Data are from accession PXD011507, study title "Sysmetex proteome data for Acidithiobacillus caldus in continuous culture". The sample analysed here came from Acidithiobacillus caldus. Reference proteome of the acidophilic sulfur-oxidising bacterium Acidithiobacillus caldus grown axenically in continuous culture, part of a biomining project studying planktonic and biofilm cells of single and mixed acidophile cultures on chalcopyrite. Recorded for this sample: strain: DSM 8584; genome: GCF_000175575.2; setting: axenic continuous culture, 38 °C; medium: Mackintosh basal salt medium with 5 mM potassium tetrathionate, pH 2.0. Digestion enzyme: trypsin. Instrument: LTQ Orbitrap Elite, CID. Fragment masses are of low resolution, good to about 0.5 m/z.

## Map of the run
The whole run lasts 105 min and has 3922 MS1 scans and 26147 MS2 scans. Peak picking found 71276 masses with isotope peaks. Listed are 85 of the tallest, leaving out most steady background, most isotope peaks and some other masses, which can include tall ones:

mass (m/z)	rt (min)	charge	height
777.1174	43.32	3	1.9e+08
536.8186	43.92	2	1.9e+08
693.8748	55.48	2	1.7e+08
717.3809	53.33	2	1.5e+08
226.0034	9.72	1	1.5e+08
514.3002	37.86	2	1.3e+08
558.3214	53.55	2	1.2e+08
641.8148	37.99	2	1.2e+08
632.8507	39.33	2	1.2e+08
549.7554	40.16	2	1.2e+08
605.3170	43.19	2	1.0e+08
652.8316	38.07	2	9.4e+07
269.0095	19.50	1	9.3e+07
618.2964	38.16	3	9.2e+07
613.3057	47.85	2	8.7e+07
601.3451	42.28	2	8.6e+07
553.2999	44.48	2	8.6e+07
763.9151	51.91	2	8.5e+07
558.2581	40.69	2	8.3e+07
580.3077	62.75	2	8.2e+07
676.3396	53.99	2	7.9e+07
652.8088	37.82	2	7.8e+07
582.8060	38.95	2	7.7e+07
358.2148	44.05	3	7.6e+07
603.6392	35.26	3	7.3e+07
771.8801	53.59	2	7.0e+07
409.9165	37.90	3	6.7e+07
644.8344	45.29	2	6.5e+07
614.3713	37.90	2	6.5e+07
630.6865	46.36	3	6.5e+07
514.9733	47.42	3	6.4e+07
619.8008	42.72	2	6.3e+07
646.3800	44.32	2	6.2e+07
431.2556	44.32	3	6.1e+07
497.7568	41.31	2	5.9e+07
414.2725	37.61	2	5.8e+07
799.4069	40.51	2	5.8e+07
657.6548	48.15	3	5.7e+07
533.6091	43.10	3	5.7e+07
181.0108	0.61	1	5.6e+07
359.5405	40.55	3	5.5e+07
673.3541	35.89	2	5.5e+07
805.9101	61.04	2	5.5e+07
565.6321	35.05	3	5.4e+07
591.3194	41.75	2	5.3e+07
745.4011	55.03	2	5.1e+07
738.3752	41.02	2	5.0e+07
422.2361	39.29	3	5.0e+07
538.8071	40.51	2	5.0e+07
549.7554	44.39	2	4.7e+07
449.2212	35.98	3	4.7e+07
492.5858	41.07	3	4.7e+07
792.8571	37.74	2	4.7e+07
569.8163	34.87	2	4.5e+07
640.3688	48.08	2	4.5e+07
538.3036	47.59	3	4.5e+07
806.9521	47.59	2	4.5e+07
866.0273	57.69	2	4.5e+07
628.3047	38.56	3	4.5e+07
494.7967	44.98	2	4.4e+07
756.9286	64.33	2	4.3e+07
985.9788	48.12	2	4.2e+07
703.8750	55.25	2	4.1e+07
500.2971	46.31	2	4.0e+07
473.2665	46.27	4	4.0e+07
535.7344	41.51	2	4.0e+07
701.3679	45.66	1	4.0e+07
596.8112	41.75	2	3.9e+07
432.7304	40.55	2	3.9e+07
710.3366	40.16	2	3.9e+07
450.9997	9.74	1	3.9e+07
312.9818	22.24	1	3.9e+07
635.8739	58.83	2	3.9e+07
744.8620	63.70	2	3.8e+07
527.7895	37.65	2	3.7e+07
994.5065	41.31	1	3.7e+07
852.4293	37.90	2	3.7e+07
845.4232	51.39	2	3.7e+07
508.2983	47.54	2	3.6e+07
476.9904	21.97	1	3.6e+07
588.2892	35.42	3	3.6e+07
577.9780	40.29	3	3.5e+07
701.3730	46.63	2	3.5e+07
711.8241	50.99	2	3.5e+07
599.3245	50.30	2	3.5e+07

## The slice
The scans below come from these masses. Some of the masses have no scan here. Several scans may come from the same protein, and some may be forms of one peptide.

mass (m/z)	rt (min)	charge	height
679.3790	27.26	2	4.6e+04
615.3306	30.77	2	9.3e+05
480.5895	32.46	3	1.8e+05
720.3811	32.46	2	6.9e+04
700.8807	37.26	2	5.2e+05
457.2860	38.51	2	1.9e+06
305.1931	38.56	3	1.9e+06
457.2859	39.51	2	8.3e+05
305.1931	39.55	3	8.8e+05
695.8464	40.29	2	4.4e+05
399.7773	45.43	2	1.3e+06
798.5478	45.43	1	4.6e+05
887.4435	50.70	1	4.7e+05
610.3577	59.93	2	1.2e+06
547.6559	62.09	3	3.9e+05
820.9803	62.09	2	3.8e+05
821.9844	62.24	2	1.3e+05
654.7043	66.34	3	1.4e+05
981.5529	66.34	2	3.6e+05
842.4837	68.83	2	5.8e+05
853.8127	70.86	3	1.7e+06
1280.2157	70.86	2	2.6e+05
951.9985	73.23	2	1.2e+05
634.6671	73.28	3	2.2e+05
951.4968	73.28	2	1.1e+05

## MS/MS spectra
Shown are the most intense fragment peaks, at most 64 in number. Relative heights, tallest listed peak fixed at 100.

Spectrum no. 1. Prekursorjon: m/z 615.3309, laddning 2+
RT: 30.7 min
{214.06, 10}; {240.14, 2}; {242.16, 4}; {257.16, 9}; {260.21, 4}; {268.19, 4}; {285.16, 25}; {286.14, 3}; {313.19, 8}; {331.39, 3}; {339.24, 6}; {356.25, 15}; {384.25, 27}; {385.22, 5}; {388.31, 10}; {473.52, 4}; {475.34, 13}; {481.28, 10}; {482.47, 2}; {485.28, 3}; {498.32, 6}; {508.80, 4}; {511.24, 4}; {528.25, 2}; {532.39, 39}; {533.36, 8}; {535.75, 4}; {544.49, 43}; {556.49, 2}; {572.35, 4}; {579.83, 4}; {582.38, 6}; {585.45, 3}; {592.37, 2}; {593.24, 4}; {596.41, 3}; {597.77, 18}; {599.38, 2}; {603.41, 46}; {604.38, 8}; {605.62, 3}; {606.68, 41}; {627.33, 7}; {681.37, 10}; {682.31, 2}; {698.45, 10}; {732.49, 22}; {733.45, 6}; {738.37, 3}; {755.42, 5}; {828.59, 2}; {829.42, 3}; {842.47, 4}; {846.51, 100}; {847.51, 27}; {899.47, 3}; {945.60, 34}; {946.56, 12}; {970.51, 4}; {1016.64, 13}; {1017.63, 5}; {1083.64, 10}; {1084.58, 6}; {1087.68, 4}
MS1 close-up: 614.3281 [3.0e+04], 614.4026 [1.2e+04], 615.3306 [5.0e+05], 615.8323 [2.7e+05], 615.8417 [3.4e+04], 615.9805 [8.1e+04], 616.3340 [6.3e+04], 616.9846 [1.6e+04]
First choice: AAAAVNEAGSGALK
ID confidence: confident, 99%
Protein: Probable cytosol aminopeptidase (pepA, A0A1E7YQ04)
Ions assigned: b3 214.06 | y2-H2O 242.16 | a4 257.16 | y2 260.21 | b4 285.16 | y3 331.39 | a5 356.25 | b5 384.25 | b5 isotope 385.22 | y4 388.31 | y10++ 473.52 | y5 475.34 | b6-NH3 481.28 | b6-NH3 isotope 482.47 | b6 498.32 | y11++ 508.80 | y6 532.39 | y6 isotope 533.36 | y12++ 544.49 | y7-H2O 585.45 | a7 599.38 | y7 603.41 | y7 isotope 604.38 | parent-H2O++ 606.68 | b7 627.33 | b8-NH3 681.37 | b8-NH3 isotope 682.31 | b8 698.45 | y8 732.49 | y8 isotope 733.45 | b9-NH3 738.37 | b9 755.42 | y9-H2O 828.59 | y9-NH3 829.42 | b10 842.47 | y9 846.51 | y9 isotope 847.51 | b11 899.47 | y10 945.60 | y10 isotope 946.56 | b12 970.51 | y11 1016.64 | y11 isotope 1017.63 | b13 1083.64 | b13 isotope 1084.58 | y12 1087.68

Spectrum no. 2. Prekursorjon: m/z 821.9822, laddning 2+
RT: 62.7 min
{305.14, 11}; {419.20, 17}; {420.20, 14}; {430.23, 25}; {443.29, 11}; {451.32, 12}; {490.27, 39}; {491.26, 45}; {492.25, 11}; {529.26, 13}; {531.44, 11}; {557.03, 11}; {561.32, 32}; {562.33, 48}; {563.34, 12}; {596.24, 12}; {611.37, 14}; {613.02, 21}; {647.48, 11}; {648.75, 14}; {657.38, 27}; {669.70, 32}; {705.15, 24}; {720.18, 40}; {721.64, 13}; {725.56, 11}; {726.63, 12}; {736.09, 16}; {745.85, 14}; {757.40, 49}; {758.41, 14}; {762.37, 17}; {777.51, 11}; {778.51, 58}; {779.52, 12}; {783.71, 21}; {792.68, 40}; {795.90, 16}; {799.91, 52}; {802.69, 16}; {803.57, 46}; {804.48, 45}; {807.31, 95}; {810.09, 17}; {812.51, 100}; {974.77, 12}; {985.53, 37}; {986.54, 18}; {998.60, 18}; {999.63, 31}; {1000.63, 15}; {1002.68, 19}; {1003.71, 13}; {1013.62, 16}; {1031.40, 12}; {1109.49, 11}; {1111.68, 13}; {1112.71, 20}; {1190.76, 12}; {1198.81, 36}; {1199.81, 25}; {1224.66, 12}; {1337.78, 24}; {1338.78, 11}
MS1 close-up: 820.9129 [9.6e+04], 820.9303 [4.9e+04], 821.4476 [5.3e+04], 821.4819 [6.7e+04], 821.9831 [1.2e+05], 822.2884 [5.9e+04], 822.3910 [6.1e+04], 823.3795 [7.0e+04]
First choice: GATGRPVPLLVEYLR with an M+2 precursor
ID confidence: confident, 98%
Protein: Probable cytosol aminopeptidase (pepA, A0A1E7YQ04)
Ions assigned: b5 443.29 | y3 451.32 | y13++ 757.40 | y14++ or y6 792.68 | y8 1002.68 | y8 isotope 1003.71 | b12 1190.76 | y10 1198.81 | y10 isotope 1199.81 | y11-NH3 1337.78 | y11-NH3 isotope 1338.78

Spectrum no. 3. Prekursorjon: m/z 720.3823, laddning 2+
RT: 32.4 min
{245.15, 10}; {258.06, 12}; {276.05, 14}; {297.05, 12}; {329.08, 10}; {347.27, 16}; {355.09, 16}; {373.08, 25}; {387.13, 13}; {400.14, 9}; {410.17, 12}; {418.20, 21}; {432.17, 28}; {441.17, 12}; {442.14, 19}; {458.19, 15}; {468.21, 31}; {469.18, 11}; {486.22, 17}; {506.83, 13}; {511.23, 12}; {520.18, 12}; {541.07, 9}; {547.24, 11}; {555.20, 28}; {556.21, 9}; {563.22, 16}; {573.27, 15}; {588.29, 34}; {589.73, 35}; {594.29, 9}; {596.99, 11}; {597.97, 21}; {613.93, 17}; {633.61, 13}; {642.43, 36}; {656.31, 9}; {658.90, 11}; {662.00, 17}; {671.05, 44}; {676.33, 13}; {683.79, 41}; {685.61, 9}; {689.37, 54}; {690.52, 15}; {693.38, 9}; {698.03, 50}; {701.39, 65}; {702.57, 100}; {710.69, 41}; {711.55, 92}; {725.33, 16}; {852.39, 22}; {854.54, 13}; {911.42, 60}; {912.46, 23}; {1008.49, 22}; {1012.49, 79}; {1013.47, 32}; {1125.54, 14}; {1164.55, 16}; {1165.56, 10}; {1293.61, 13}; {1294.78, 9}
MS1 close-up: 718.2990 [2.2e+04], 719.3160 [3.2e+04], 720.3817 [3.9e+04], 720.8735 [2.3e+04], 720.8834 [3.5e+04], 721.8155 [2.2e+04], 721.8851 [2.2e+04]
First choice: VGGTITGEHGVGVEK
ID confidence: confident, 99%
Protein: Glycolate oxidase subunit GlcD (BAE27_14075, A0A1E7YJQ0)
Ions assigned: y2 276.05 | b4-H2O 297.05 | a5 400.14 | b5-H2O 410.17 | y4 432.17 | y10++ 506.83 | b6-H2O 511.23 | y6 588.29 | y12++ 613.93 | y13++ 642.43 | y14++ 671.05 | parent-H2O++ 711.55 | y7 725.33 | b9 852.39 | y8 854.54 | y9 911.42 | y9 isotope 912.46 | b11 1008.49 | y10 1012.49 | y10 isotope 1013.47 | y11 1125.54 | b13 1164.55 | b13 isotope 1165.56 | b14 1293.61 | b14 isotope 1294.78

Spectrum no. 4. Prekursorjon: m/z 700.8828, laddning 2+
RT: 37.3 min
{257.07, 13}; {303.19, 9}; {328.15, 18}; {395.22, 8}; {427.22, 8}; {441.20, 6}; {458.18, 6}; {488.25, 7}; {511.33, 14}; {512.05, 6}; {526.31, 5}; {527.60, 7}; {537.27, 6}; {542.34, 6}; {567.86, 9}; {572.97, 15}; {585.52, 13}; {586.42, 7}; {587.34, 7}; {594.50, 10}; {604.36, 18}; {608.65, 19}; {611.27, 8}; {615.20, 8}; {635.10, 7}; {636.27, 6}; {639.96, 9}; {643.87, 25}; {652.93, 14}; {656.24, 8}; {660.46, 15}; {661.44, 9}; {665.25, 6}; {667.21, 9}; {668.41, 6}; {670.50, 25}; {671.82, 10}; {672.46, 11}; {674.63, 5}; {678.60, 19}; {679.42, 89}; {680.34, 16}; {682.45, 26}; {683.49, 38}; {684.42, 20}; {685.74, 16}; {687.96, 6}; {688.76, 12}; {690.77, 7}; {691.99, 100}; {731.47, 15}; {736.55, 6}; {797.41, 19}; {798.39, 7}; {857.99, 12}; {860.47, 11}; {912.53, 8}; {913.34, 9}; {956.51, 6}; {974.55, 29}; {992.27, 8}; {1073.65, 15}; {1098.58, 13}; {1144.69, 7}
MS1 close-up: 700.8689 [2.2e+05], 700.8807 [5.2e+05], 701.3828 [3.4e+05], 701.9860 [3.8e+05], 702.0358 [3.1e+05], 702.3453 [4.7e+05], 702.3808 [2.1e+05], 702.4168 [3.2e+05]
First choice: [Carbamyl]-AAAAVNEAGSGALKK
ID confidence: fairly confident, 90%
Protein: Probable cytosol aminopeptidase (pepA, A0A1E7YQ04)
Ions assigned: b3 257.07 | b4 328.15 | b5 427.22 | y11++ 537.27 | y12++ 572.97 | y13++ 608.65 | y14++ 643.87 | y7 660.46 | parent-H2O++ 691.99 | y8 731.47 | b9 798.39 | y9 860.47 | y10-H2O 956.51 | y10 974.55 | y11 1073.65 | a13 1098.58 | y12 1144.69

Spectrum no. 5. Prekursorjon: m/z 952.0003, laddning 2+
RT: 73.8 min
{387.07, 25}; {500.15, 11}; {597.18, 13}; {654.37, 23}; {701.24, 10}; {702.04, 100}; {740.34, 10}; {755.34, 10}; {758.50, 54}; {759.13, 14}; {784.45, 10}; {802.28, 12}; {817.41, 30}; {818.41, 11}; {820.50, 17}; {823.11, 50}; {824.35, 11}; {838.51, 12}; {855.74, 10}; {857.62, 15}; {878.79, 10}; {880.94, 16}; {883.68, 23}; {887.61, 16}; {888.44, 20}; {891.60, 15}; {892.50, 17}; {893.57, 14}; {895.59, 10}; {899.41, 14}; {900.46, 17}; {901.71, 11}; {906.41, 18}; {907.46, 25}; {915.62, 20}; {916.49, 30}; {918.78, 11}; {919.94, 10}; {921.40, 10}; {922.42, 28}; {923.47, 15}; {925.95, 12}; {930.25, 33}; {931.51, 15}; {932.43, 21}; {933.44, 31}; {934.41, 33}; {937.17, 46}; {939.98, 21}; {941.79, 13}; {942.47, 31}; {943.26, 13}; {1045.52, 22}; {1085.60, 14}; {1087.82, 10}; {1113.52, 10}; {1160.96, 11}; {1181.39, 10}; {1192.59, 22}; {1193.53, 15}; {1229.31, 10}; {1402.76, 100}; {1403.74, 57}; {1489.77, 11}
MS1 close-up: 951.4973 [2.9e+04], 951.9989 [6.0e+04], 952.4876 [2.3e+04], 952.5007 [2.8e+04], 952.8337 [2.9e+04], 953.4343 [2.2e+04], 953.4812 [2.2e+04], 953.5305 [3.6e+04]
First choice: AWELPLFEVYHEQLK with an M+1 precursor
ID confidence: confident, 99%
Protein: Probable cytosol aminopeptidase (pepA, A0A1E7YQ04)
Ions assigned: b3 387.07 | b4 500.15 | b5 or y9++ 597.18 | y5 654.37 | y11++ 702.04 | y12++ 758.50 | y6 817.41 | y6 isotope 818.41 | y13++ 823.11 | y7-NH3 899.41 | y7 916.49 | parent-H2O++ 942.47 | y8 1045.52 | b9 1085.60 | y9 1192.59 | y9 isotope 1193.53 | y11 1402.76 | y11 isotope 1403.74

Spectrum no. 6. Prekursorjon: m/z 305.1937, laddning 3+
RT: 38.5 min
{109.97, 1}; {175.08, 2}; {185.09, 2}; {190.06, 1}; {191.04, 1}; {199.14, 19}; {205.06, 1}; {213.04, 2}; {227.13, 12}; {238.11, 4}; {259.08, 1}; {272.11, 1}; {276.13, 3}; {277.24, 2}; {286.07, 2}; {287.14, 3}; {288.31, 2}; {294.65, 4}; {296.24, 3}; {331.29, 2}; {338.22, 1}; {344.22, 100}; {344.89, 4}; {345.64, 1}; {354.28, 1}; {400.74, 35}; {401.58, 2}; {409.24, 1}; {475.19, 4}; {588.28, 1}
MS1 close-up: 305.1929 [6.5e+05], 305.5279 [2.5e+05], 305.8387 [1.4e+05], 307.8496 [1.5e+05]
First choice: LIVLHYR
ID confidence: confident, 99%
Protein: Probable cytosol aminopeptidase (pepA, A0A1E7YQ04)
Ions assigned: a2 199.14 | b2 227.13 | y3++ 238.11 | y4++ 294.65 | y5++ 344.22 | y6++ 400.74 | y3 475.19 | y4 588.28

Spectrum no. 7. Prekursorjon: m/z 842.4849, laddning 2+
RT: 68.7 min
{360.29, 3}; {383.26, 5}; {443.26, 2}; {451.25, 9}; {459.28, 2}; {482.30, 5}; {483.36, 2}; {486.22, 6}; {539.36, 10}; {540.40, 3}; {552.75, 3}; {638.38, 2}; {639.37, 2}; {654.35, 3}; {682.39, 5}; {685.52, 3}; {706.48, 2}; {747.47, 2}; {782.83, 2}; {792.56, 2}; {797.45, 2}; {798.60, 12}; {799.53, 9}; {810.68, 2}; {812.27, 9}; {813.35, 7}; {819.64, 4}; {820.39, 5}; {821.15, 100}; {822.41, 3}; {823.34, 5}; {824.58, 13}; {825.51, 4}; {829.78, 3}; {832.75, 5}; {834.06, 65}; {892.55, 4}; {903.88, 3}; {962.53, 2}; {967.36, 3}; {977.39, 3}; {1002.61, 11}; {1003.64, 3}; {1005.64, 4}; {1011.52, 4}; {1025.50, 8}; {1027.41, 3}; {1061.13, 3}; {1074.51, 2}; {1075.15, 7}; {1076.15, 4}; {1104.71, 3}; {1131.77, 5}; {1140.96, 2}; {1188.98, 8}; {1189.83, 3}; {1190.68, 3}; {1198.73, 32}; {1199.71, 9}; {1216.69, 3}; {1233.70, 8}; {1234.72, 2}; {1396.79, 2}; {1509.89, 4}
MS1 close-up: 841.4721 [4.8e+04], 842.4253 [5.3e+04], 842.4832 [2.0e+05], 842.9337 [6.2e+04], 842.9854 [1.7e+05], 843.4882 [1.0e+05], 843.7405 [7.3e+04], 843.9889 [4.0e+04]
First choice: [Carbamyl]-GATGRPVPLLVEYLR
ID confidence: leaning, 70%
Protein: Probable cytosol aminopeptidase (pepA, A0A1E7YQ04), if the peptide is right
Ions assigned: y3 451.25 | b5 486.22 | a7 654.35 | b7 682.39 | y12++ 706.48 | b9 892.55 | y8 1002.61 | y8 isotope 1003.64 | b10 1005.64 | b11 1104.71 | y10 1198.73 | y10 isotope 1199.71 | b12-NH3 1216.69 | b12 1233.70 | b12 isotope 1234.72 | b13 1396.79 | b14 1509.89

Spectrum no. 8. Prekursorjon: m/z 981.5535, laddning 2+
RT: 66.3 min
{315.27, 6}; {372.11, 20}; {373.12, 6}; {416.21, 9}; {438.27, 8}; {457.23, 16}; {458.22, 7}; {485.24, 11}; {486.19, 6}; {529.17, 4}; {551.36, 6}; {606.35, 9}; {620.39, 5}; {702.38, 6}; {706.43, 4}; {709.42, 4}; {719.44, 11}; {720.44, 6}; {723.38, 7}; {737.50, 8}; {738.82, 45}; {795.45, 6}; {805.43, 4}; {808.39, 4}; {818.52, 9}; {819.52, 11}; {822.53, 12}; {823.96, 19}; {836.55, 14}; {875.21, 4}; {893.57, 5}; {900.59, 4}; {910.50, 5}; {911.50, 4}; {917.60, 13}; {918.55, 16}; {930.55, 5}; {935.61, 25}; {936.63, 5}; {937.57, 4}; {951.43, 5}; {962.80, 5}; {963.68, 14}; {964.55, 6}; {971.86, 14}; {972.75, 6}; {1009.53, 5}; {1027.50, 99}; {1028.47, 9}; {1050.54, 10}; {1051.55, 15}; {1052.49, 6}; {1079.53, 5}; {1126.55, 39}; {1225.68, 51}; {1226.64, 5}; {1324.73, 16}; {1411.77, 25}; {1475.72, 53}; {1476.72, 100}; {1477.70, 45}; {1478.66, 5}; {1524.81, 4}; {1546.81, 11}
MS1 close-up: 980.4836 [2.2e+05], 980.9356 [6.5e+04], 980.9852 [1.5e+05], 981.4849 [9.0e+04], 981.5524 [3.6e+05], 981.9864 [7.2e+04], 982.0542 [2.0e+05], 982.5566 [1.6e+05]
First choice: LPLNLSVVVPASENLPDGK
ID confidence: confident, 99%
Protein: Probable cytosol aminopeptidase (pepA, A0A1E7YQ04)
Ions assigned: y4 416.21 | b4 438.27 | y5 529.17 | b5 551.36 | b6-H2O 620.39 | y14++ 706.43 | a7 709.42 | b7-H2O 719.44 | b7 737.50 | b8-H2O 818.52 | b8-NH3 819.52 | b8 836.55 | b9-H2O 917.60 | b9-NH3 918.55 | y9 930.55 | b9 935.61 | b9 isotope 936.63 | y10-H2O 1009.53 | y10 1027.50 | y10 isotope 1028.47 | y11 1126.55 | y12 1225.68 | y12 isotope 1226.64 | y13 1324.73 | y14 1411.77 | y15 1524.81 | b15 1546.81

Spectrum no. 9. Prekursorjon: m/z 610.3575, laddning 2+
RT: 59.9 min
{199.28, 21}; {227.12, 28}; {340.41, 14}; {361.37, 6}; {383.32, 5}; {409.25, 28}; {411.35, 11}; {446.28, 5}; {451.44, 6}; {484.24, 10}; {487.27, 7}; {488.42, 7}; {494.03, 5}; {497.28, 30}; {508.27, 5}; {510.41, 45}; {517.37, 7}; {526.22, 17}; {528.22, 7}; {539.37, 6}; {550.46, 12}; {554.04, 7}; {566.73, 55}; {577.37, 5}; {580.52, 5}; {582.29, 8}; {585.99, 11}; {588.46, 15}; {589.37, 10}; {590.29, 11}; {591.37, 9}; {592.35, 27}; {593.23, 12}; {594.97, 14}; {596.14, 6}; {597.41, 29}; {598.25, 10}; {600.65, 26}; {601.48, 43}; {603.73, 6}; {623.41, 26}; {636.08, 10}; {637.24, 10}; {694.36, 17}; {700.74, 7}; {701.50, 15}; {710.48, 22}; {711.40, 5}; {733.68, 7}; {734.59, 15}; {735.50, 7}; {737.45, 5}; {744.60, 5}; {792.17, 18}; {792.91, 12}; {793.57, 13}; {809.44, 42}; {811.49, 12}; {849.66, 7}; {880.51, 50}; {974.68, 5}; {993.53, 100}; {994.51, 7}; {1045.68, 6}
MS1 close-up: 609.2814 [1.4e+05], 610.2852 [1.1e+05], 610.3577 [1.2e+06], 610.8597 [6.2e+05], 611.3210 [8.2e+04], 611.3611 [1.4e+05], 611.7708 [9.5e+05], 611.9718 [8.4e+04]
First choice: LILADALTYAR
ID confidence: confident, 99%
Protein: Probable cytosol aminopeptidase (pepA, A0A1E7YQ04)
Ions assigned: a2 199.28 | b2 227.12 | b3 340.41 | a4 383.32 | y3 409.25 | b4 411.35 | y9++ 497.28 | b5-H2O 508.27 | y4 510.41 | b5 526.22 | y10++ 554.04 | b6 597.41 | b6 isotope 598.25 | parent-H2O++ 601.48 | y5 623.41 | y6 694.36 | b7 710.48 | b7 isotope 711.40 | b8-H2O 793.57 | y7 809.44 | b8 811.49 | y8 880.51 | b9 974.68 | y9 993.53 | y9 isotope 994.51 | b10 1045.68

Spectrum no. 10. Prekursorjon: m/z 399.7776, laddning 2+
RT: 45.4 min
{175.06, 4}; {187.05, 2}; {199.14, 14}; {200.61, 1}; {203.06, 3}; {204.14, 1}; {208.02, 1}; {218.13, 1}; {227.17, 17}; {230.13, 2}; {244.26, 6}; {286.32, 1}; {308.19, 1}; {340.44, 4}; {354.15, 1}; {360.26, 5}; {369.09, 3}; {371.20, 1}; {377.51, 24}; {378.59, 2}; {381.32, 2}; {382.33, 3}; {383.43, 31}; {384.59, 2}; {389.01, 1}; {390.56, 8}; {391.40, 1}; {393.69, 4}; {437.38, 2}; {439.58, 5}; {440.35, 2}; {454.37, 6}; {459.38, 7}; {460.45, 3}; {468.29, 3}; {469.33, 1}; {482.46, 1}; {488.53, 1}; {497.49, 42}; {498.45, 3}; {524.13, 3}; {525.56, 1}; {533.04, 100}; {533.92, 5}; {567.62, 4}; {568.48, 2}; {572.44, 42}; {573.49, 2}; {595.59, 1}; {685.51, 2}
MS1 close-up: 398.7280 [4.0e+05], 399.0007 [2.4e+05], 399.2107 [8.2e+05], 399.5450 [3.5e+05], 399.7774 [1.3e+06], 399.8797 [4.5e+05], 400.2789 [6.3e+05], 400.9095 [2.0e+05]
First choice: LLLVGVGK
ID confidence: confident, 99%
Protein: Probable cytosol aminopeptidase (pepA, A0A1E7YQ04)
Ions assigned: a2 199.14 | b2 227.17 | b3 340.44 | y4 360.26 | parent-H2O++ 390.56 | y5 459.38 | y5 isotope 460.45 | y6 572.44 | y6 isotope 573.49

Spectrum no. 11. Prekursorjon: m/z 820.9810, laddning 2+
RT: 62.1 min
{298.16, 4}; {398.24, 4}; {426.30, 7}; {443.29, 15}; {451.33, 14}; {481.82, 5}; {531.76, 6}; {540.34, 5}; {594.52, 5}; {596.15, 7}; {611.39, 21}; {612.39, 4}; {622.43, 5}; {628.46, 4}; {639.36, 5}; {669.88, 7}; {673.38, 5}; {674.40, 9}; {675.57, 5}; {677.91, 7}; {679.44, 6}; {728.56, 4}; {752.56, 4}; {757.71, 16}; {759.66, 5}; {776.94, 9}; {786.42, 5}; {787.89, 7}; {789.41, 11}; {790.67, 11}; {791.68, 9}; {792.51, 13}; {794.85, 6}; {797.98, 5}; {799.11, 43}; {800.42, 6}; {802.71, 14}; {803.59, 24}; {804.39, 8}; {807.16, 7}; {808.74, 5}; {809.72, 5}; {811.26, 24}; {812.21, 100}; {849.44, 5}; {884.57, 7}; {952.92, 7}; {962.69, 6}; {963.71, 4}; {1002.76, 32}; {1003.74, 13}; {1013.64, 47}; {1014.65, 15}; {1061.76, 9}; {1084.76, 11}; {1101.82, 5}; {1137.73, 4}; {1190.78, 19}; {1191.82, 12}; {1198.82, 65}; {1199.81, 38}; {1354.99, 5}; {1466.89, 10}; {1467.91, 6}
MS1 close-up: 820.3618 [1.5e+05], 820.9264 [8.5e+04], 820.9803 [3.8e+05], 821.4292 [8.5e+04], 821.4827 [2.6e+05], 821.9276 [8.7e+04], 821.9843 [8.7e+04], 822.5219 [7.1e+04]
First choice: GATGRPVPLLVEYLR
ID confidence: confident, 99%
Protein: Probable cytosol aminopeptidase (pepA, A0A1E7YQ04)
Ions assigned: b5-NH3 426.30 | b5 443.29 | y3 451.33 | b6 540.34 | a7 611.39 | b7-NH3 622.43 | b7 639.36 | y5 679.44 | y6 792.51 | parent-H2O++ 812.21 | b9 849.44 | b10 962.69 | b10 isotope 963.71 | y8 1002.76 | y8 isotope 1003.74 | b11 1061.76 | y9-NH3 1084.76 | y9 1101.82 | b12 1190.78 | b12 isotope 1191.82 | y10 1198.82 | y10 isotope 1199.81 | y11 1354.99 | b14 1466.89 | b14 isotope 1467.91

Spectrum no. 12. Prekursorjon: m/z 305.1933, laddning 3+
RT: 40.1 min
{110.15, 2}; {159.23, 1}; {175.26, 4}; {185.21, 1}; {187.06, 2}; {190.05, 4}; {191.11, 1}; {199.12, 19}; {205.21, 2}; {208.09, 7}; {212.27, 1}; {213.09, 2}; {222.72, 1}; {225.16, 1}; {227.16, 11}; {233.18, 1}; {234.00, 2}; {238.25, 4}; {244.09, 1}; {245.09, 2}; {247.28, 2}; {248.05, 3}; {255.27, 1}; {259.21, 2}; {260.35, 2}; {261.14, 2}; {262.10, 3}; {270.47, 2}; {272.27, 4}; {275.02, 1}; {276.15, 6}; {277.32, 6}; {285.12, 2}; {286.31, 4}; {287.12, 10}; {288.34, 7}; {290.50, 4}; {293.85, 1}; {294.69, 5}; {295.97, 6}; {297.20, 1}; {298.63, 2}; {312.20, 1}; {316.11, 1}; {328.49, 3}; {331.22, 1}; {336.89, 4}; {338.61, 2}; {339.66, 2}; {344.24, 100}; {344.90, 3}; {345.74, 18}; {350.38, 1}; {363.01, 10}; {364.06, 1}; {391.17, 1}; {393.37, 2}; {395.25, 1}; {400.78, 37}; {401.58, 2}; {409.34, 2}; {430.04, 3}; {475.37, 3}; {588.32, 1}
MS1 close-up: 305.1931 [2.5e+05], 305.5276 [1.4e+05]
Same precursor as scan 6, but 2 min later. The peaks in common include that scan's b2, y3, y5++ and y6++.
First choice: LIVLHYR
ID confidence: confident, 99%
Protein: Probable cytosol aminopeptidase (pepA, A0A1E7YQ04)
Ions assigned: y1 175.26 | a2 199.12 | b2 227.16 | y5++ 344.24 | y6++ 400.78 | y3 475.37

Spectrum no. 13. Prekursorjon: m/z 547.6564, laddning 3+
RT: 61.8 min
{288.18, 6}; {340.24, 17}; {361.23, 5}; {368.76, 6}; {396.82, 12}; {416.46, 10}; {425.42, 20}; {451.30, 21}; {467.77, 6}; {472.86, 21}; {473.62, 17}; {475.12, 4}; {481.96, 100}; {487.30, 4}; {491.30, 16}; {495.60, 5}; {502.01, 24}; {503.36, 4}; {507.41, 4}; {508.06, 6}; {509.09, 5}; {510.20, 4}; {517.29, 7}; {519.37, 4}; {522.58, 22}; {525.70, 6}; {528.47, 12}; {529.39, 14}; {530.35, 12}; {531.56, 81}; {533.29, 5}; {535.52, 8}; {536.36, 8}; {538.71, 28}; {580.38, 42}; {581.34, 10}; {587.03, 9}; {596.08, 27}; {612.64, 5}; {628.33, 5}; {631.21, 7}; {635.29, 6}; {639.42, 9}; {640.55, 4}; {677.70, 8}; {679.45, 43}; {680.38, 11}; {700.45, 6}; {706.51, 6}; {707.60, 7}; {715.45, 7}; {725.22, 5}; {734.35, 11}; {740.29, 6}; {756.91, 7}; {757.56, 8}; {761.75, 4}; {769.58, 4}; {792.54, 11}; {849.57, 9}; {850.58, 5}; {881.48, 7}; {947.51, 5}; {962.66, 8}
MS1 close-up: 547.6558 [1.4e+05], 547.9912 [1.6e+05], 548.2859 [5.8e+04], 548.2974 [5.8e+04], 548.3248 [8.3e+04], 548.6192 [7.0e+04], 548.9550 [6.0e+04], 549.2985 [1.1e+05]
Same neutral mass as scan 11, at another charge and at about the same time. Shared peaks include that scan's b7, b9, b10, y3, y5 and y6.
First choice: GATGRPVPLLVEYLR
ID confidence: confident, 99%
Protein: Probable cytosol aminopeptidase (pepA, A0A1E7YQ04)
Ions assigned: y2 288.18 | y5++ 340.24 | b8++ 368.76 | y6++ 396.82 | b9-H2O++ 416.46 | b9++ 425.42 | y3 451.30 | b10-H2O++ 472.86 | b10++ 481.96 | y8++ 502.01 | b11-H2O++ 522.58 | b11++ 531.56 | y4 580.38 | y4 isotope 581.34 | b12-H2O++ 587.03 | b12++ 596.08 | b7 639.42 | b7 isotope 640.55 | b13++ 677.70 | y5 679.45 | y5 isotope 680.38 | y12++ 706.51 | b14++ 734.35 | y6 792.54 | b9 849.57 | b9 isotope 850.58 | b10 962.66

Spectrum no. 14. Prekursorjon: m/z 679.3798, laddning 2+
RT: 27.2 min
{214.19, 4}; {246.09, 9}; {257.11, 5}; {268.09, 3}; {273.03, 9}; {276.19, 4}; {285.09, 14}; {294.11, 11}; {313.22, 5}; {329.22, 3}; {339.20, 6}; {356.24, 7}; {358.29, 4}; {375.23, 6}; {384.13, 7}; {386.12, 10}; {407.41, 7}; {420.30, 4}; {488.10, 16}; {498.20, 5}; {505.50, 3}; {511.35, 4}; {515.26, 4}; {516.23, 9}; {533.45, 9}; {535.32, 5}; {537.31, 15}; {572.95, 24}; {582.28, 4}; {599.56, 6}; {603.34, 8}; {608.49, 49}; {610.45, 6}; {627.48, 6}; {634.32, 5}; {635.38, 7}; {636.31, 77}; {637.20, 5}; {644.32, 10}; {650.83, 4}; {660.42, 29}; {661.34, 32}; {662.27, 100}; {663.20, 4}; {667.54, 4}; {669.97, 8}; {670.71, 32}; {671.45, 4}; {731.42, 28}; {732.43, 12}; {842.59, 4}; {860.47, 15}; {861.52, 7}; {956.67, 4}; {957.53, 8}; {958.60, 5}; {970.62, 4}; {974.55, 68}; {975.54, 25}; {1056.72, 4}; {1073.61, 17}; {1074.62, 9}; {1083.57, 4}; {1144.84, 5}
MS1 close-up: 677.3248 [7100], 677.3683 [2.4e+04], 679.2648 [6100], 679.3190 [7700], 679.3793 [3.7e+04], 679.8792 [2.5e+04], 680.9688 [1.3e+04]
Compared with scan 4, the neutral mass is about 43.01 Da lighter. The peaks in common include that scan's y8, y9, y10, y11, y11++, y12++, y13++ and y14++. Moved by the same mass: that scan's b3 to 214.19, b4 to 285.09, b5 to 384.13.
First choice: AAAAVNEAGSGALKK
ID confidence: confident, 99%
Protein: Probable cytosol aminopeptidase (pepA, A0A1E7YQ04)
Ions assigned: b3 214.19 | b4 285.09 | a5 356.24 | b5 384.13 | y10++ 488.10 | b6 498.20 | y5 516.23 | y11++ 537.31 | y12++ 572.95 | y6 603.34 | y13++ 608.49 | y14++ 644.32 | y7 660.42 | parent-H2O++ 670.71 | y8 731.42 | y8 isotope 732.43 | y9 860.47 | y9 isotope 861.52 | y10-NH3 957.53 | y10-NH3 isotope 958.60 | y10 974.55 | y10 isotope 975.54 | y11 1073.61 | y11 isotope 1074.62 | b13 1083.57

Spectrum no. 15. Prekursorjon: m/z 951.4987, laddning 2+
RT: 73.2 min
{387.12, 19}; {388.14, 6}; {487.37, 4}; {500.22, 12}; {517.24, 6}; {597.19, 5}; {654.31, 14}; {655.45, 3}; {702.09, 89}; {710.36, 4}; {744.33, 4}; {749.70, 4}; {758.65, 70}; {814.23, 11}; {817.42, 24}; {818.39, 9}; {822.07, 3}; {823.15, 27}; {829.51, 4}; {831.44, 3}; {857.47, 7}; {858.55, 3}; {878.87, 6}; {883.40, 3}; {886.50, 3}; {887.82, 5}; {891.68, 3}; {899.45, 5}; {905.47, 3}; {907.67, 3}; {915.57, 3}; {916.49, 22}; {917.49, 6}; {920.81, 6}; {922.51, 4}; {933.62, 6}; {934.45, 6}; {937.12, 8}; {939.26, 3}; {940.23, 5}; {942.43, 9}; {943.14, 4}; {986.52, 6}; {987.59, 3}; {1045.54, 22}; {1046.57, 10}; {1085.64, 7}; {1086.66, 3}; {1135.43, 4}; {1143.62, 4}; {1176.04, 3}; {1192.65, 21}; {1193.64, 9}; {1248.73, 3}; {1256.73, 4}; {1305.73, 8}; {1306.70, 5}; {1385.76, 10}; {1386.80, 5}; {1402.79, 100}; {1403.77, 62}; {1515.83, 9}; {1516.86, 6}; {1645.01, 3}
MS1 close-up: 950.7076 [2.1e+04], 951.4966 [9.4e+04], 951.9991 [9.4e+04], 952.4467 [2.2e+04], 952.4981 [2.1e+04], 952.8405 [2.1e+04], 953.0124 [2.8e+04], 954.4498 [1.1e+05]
First choice: AWELPLFEVYHEQLK
ID confidence: confident, 99%
Protein: Probable cytosol aminopeptidase (pepA, A0A1E7YQ04)
Ions assigned: b3 387.12 | b4 500.22 | y4 517.24 | y5 654.31 | y5 isotope 655.45 | y11++ 702.09 | b6 710.36 | y12++ 758.65 | y13-H2O++ 814.23 | y6 817.42 | y6 isotope 818.39 | y13++ 823.15 | a7 829.51 | b7 857.47 | b7 isotope 858.55 | y7-NH3 899.45 | y7 916.49 | y7 isotope 917.49 | parent-H2O++ 942.43 | b8 986.52 | b8 isotope 987.59 | y8 1045.54 | y8 isotope 1046.57 | b9 1085.64 | b9 isotope 1086.66 | y9 1192.65 | y9 isotope 1193.64 | b10 1248.73 | y10 1305.73 | y10 isotope 1306.70 | b11 or y11-NH3 1385.76 | y11 1402.79 | y11 isotope 1403.77 | y12 1515.83 | y12 isotope 1516.86 | y13 1645.01

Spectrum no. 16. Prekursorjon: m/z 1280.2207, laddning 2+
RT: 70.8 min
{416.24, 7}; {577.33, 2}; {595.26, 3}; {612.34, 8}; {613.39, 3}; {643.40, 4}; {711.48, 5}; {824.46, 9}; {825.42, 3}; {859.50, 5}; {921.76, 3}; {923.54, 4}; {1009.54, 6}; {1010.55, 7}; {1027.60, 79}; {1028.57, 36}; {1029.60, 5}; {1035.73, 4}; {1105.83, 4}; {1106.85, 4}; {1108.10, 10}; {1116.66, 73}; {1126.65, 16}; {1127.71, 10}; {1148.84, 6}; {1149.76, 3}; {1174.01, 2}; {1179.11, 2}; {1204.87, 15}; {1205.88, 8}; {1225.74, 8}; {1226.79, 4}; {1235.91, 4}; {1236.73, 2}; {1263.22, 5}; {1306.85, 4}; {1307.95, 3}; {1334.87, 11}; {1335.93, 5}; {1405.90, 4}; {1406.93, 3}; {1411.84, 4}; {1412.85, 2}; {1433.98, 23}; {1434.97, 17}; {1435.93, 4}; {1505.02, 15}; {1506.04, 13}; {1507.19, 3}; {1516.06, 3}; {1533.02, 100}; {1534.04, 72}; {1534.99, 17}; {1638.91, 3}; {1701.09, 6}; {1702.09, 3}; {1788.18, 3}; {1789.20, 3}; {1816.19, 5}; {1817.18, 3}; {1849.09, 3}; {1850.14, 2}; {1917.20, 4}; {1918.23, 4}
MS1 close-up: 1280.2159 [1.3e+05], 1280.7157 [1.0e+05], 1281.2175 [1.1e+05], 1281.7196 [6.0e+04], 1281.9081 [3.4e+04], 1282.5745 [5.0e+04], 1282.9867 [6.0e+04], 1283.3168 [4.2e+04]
Relative to scan 8, the neutral mass is about 597.33 Da heavier. Shared peaks include that scan's y4, y10, y11, y12 and y14. Moved by the same mass: that scan's b4 to 1035.73 (b10 here), b5 to 1148.84 (b11 here), b7 to 1334.87 (b13 here), b8 to 1433.98 (b14 here), b9 to 1533.02 (b15 here).
First choice: AAADLRLPLNLSVVVPASENLPDGK
ID confidence: confident, 99%
Protein: Probable cytosol aminopeptidase (pepA, A0A1E7YQ04)
Ions assigned: y4 416.24 | y6 643.40 | b7 711.48 | y8 859.50 | b9 921.76 | y10-H2O 1009.54 | y10-NH3 1010.55 | y10 1027.60 | y10 isotope 1028.57 | b10 1035.73 | y11 1126.65 | y11 isotope 1127.71 | b11 1148.84 | b11 isotope 1149.76 | y12 1225.74 | y12 isotope 1226.79 | b13 1334.87 | b13 isotope 1335.93 | a14 1405.90 | y14 1411.84 | y14 isotope 1412.85 | b14 1433.98 | b14 isotope 1434.97 | a15 1505.02 | b15-NH3 1516.06 | b15 1533.02 | b15 isotope 1534.04 | y16 1638.91 | b17 1701.09 | b17 isotope 1702.09 | b18 1788.18 | b18 isotope 1789.20 | y18 1849.09 | y18 isotope 1850.14 | b19 1917.20 | b19 isotope 1918.23

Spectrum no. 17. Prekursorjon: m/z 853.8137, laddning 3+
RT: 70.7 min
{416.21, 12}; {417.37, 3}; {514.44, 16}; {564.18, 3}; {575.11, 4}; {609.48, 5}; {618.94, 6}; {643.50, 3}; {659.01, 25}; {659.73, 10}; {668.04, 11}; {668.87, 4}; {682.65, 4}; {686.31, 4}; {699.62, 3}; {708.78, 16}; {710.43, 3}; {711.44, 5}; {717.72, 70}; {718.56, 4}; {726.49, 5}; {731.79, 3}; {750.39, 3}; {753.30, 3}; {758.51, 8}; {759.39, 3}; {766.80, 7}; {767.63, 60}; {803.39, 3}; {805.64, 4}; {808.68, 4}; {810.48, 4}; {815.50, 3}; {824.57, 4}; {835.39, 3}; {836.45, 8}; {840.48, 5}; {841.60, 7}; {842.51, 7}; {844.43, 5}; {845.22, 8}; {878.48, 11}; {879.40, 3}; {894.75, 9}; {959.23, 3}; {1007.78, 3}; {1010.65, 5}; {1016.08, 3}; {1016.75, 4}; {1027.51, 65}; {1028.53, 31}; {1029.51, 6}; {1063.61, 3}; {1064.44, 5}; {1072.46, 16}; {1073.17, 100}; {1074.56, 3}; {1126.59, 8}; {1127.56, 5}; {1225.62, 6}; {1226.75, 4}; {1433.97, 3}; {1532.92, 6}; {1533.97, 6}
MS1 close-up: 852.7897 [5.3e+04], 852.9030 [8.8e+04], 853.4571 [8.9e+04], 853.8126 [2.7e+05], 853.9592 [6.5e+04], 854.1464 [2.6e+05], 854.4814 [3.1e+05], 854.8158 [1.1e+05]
Same neutral mass as scan 16, at another charge and at about the same time. Recurring here: that scan's b7, b14, b15, y4, y10, y11 and y12.
First choice: AAADLRLPLNLSVVVPASENLPDGK
ID confidence: fairly confident, 90%
Protein: Probable cytosol aminopeptidase (pepA, A0A1E7YQ04)
Ions assigned: y4 416.21 | y4 isotope 417.37 | y10++ 514.44 | b13-H2O++ 659.01 | b13-NH3++ 659.73 | b13++ 668.04 | b14-H2O++ or b14-NH3++ 708.78 | b7 711.44 | b14++ 717.72 | b16++ 815.50 | b18++ 894.75 | b19++ 959.23 | b20++ 1016.08 | y10 1027.51 | y10 isotope 1028.53 | b21-H2O++ 1063.61 | b21++ 1072.46 | y11 1126.59 | y11 isotope 1127.56 | y12 1225.62 | y12 isotope 1226.75 | b14 1433.97 | b15 1532.92 | b15 isotope 1533.97

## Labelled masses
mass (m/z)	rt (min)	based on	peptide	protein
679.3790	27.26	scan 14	AAAAVNEAGSGALKK	pepA
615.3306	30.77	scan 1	AAAAVNEAGSGALK	pepA
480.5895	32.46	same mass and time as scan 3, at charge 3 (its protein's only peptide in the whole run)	VGGTITGEHGVGVEK	Glycolate oxidase subunit GlcD (A0A1E7YJQ0) (rests on one peptide)
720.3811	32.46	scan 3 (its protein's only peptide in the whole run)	VGGTITGEHGVGVEK	Glycolate oxidase subunit GlcD (A0A1E7YJQ0) (rests on one peptide)
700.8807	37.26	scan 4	[Carbamyl]-AAAAVNEAGSGALKK	pepA
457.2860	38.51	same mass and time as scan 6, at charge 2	LIVLHYR	pepA
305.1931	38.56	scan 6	LIVLHYR	pepA
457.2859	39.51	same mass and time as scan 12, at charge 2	LIVLHYR	pepA
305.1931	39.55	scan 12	LIVLHYR	pepA
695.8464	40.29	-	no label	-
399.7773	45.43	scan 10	LLLVGVGK	pepA
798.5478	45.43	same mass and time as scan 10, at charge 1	LLLVGVGK	pepA
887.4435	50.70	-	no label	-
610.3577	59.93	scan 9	LILADALTYAR	pepA
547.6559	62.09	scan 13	GATGRPVPLLVEYLR	pepA
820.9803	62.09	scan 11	GATGRPVPLLVEYLR	pepA
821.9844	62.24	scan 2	GATGRPVPLLVEYLR with an M+2 precursor	pepA
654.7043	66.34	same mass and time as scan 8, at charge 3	LPLNLSVVVPASENLPDGK	pepA
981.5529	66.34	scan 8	LPLNLSVVVPASENLPDGK	pepA
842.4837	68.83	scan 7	[Carbamyl]-GATGRPVPLLVEYLR (uncertain)	pepA, if the peptide is right
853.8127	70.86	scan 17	AAADLRLPLNLSVVVPASENLPDGK	pepA
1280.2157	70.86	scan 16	AAADLRLPLNLSVVVPASENLPDGK	pepA
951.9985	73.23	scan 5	AWELPLFEVYHEQLK with an M+1 precursor	pepA
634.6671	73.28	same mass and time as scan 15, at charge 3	AWELPLFEVYHEQLK	pepA
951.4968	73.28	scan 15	AWELPLFEVYHEQLK	pepA

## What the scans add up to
- Scans 1, 2, 4, 5, 6, 8, 9, 10, 11, 12, 13, 14, 15, 16 and 17: 9 peptides of Probable cytosol aminopeptidase (pepA, A0A1E7YQ04). These scans cover residues 31-45, 73-80, 249-255, 305-329, 356-366, 416-430 and 479-493 of its 500 residues. Scan 7 may belong here too.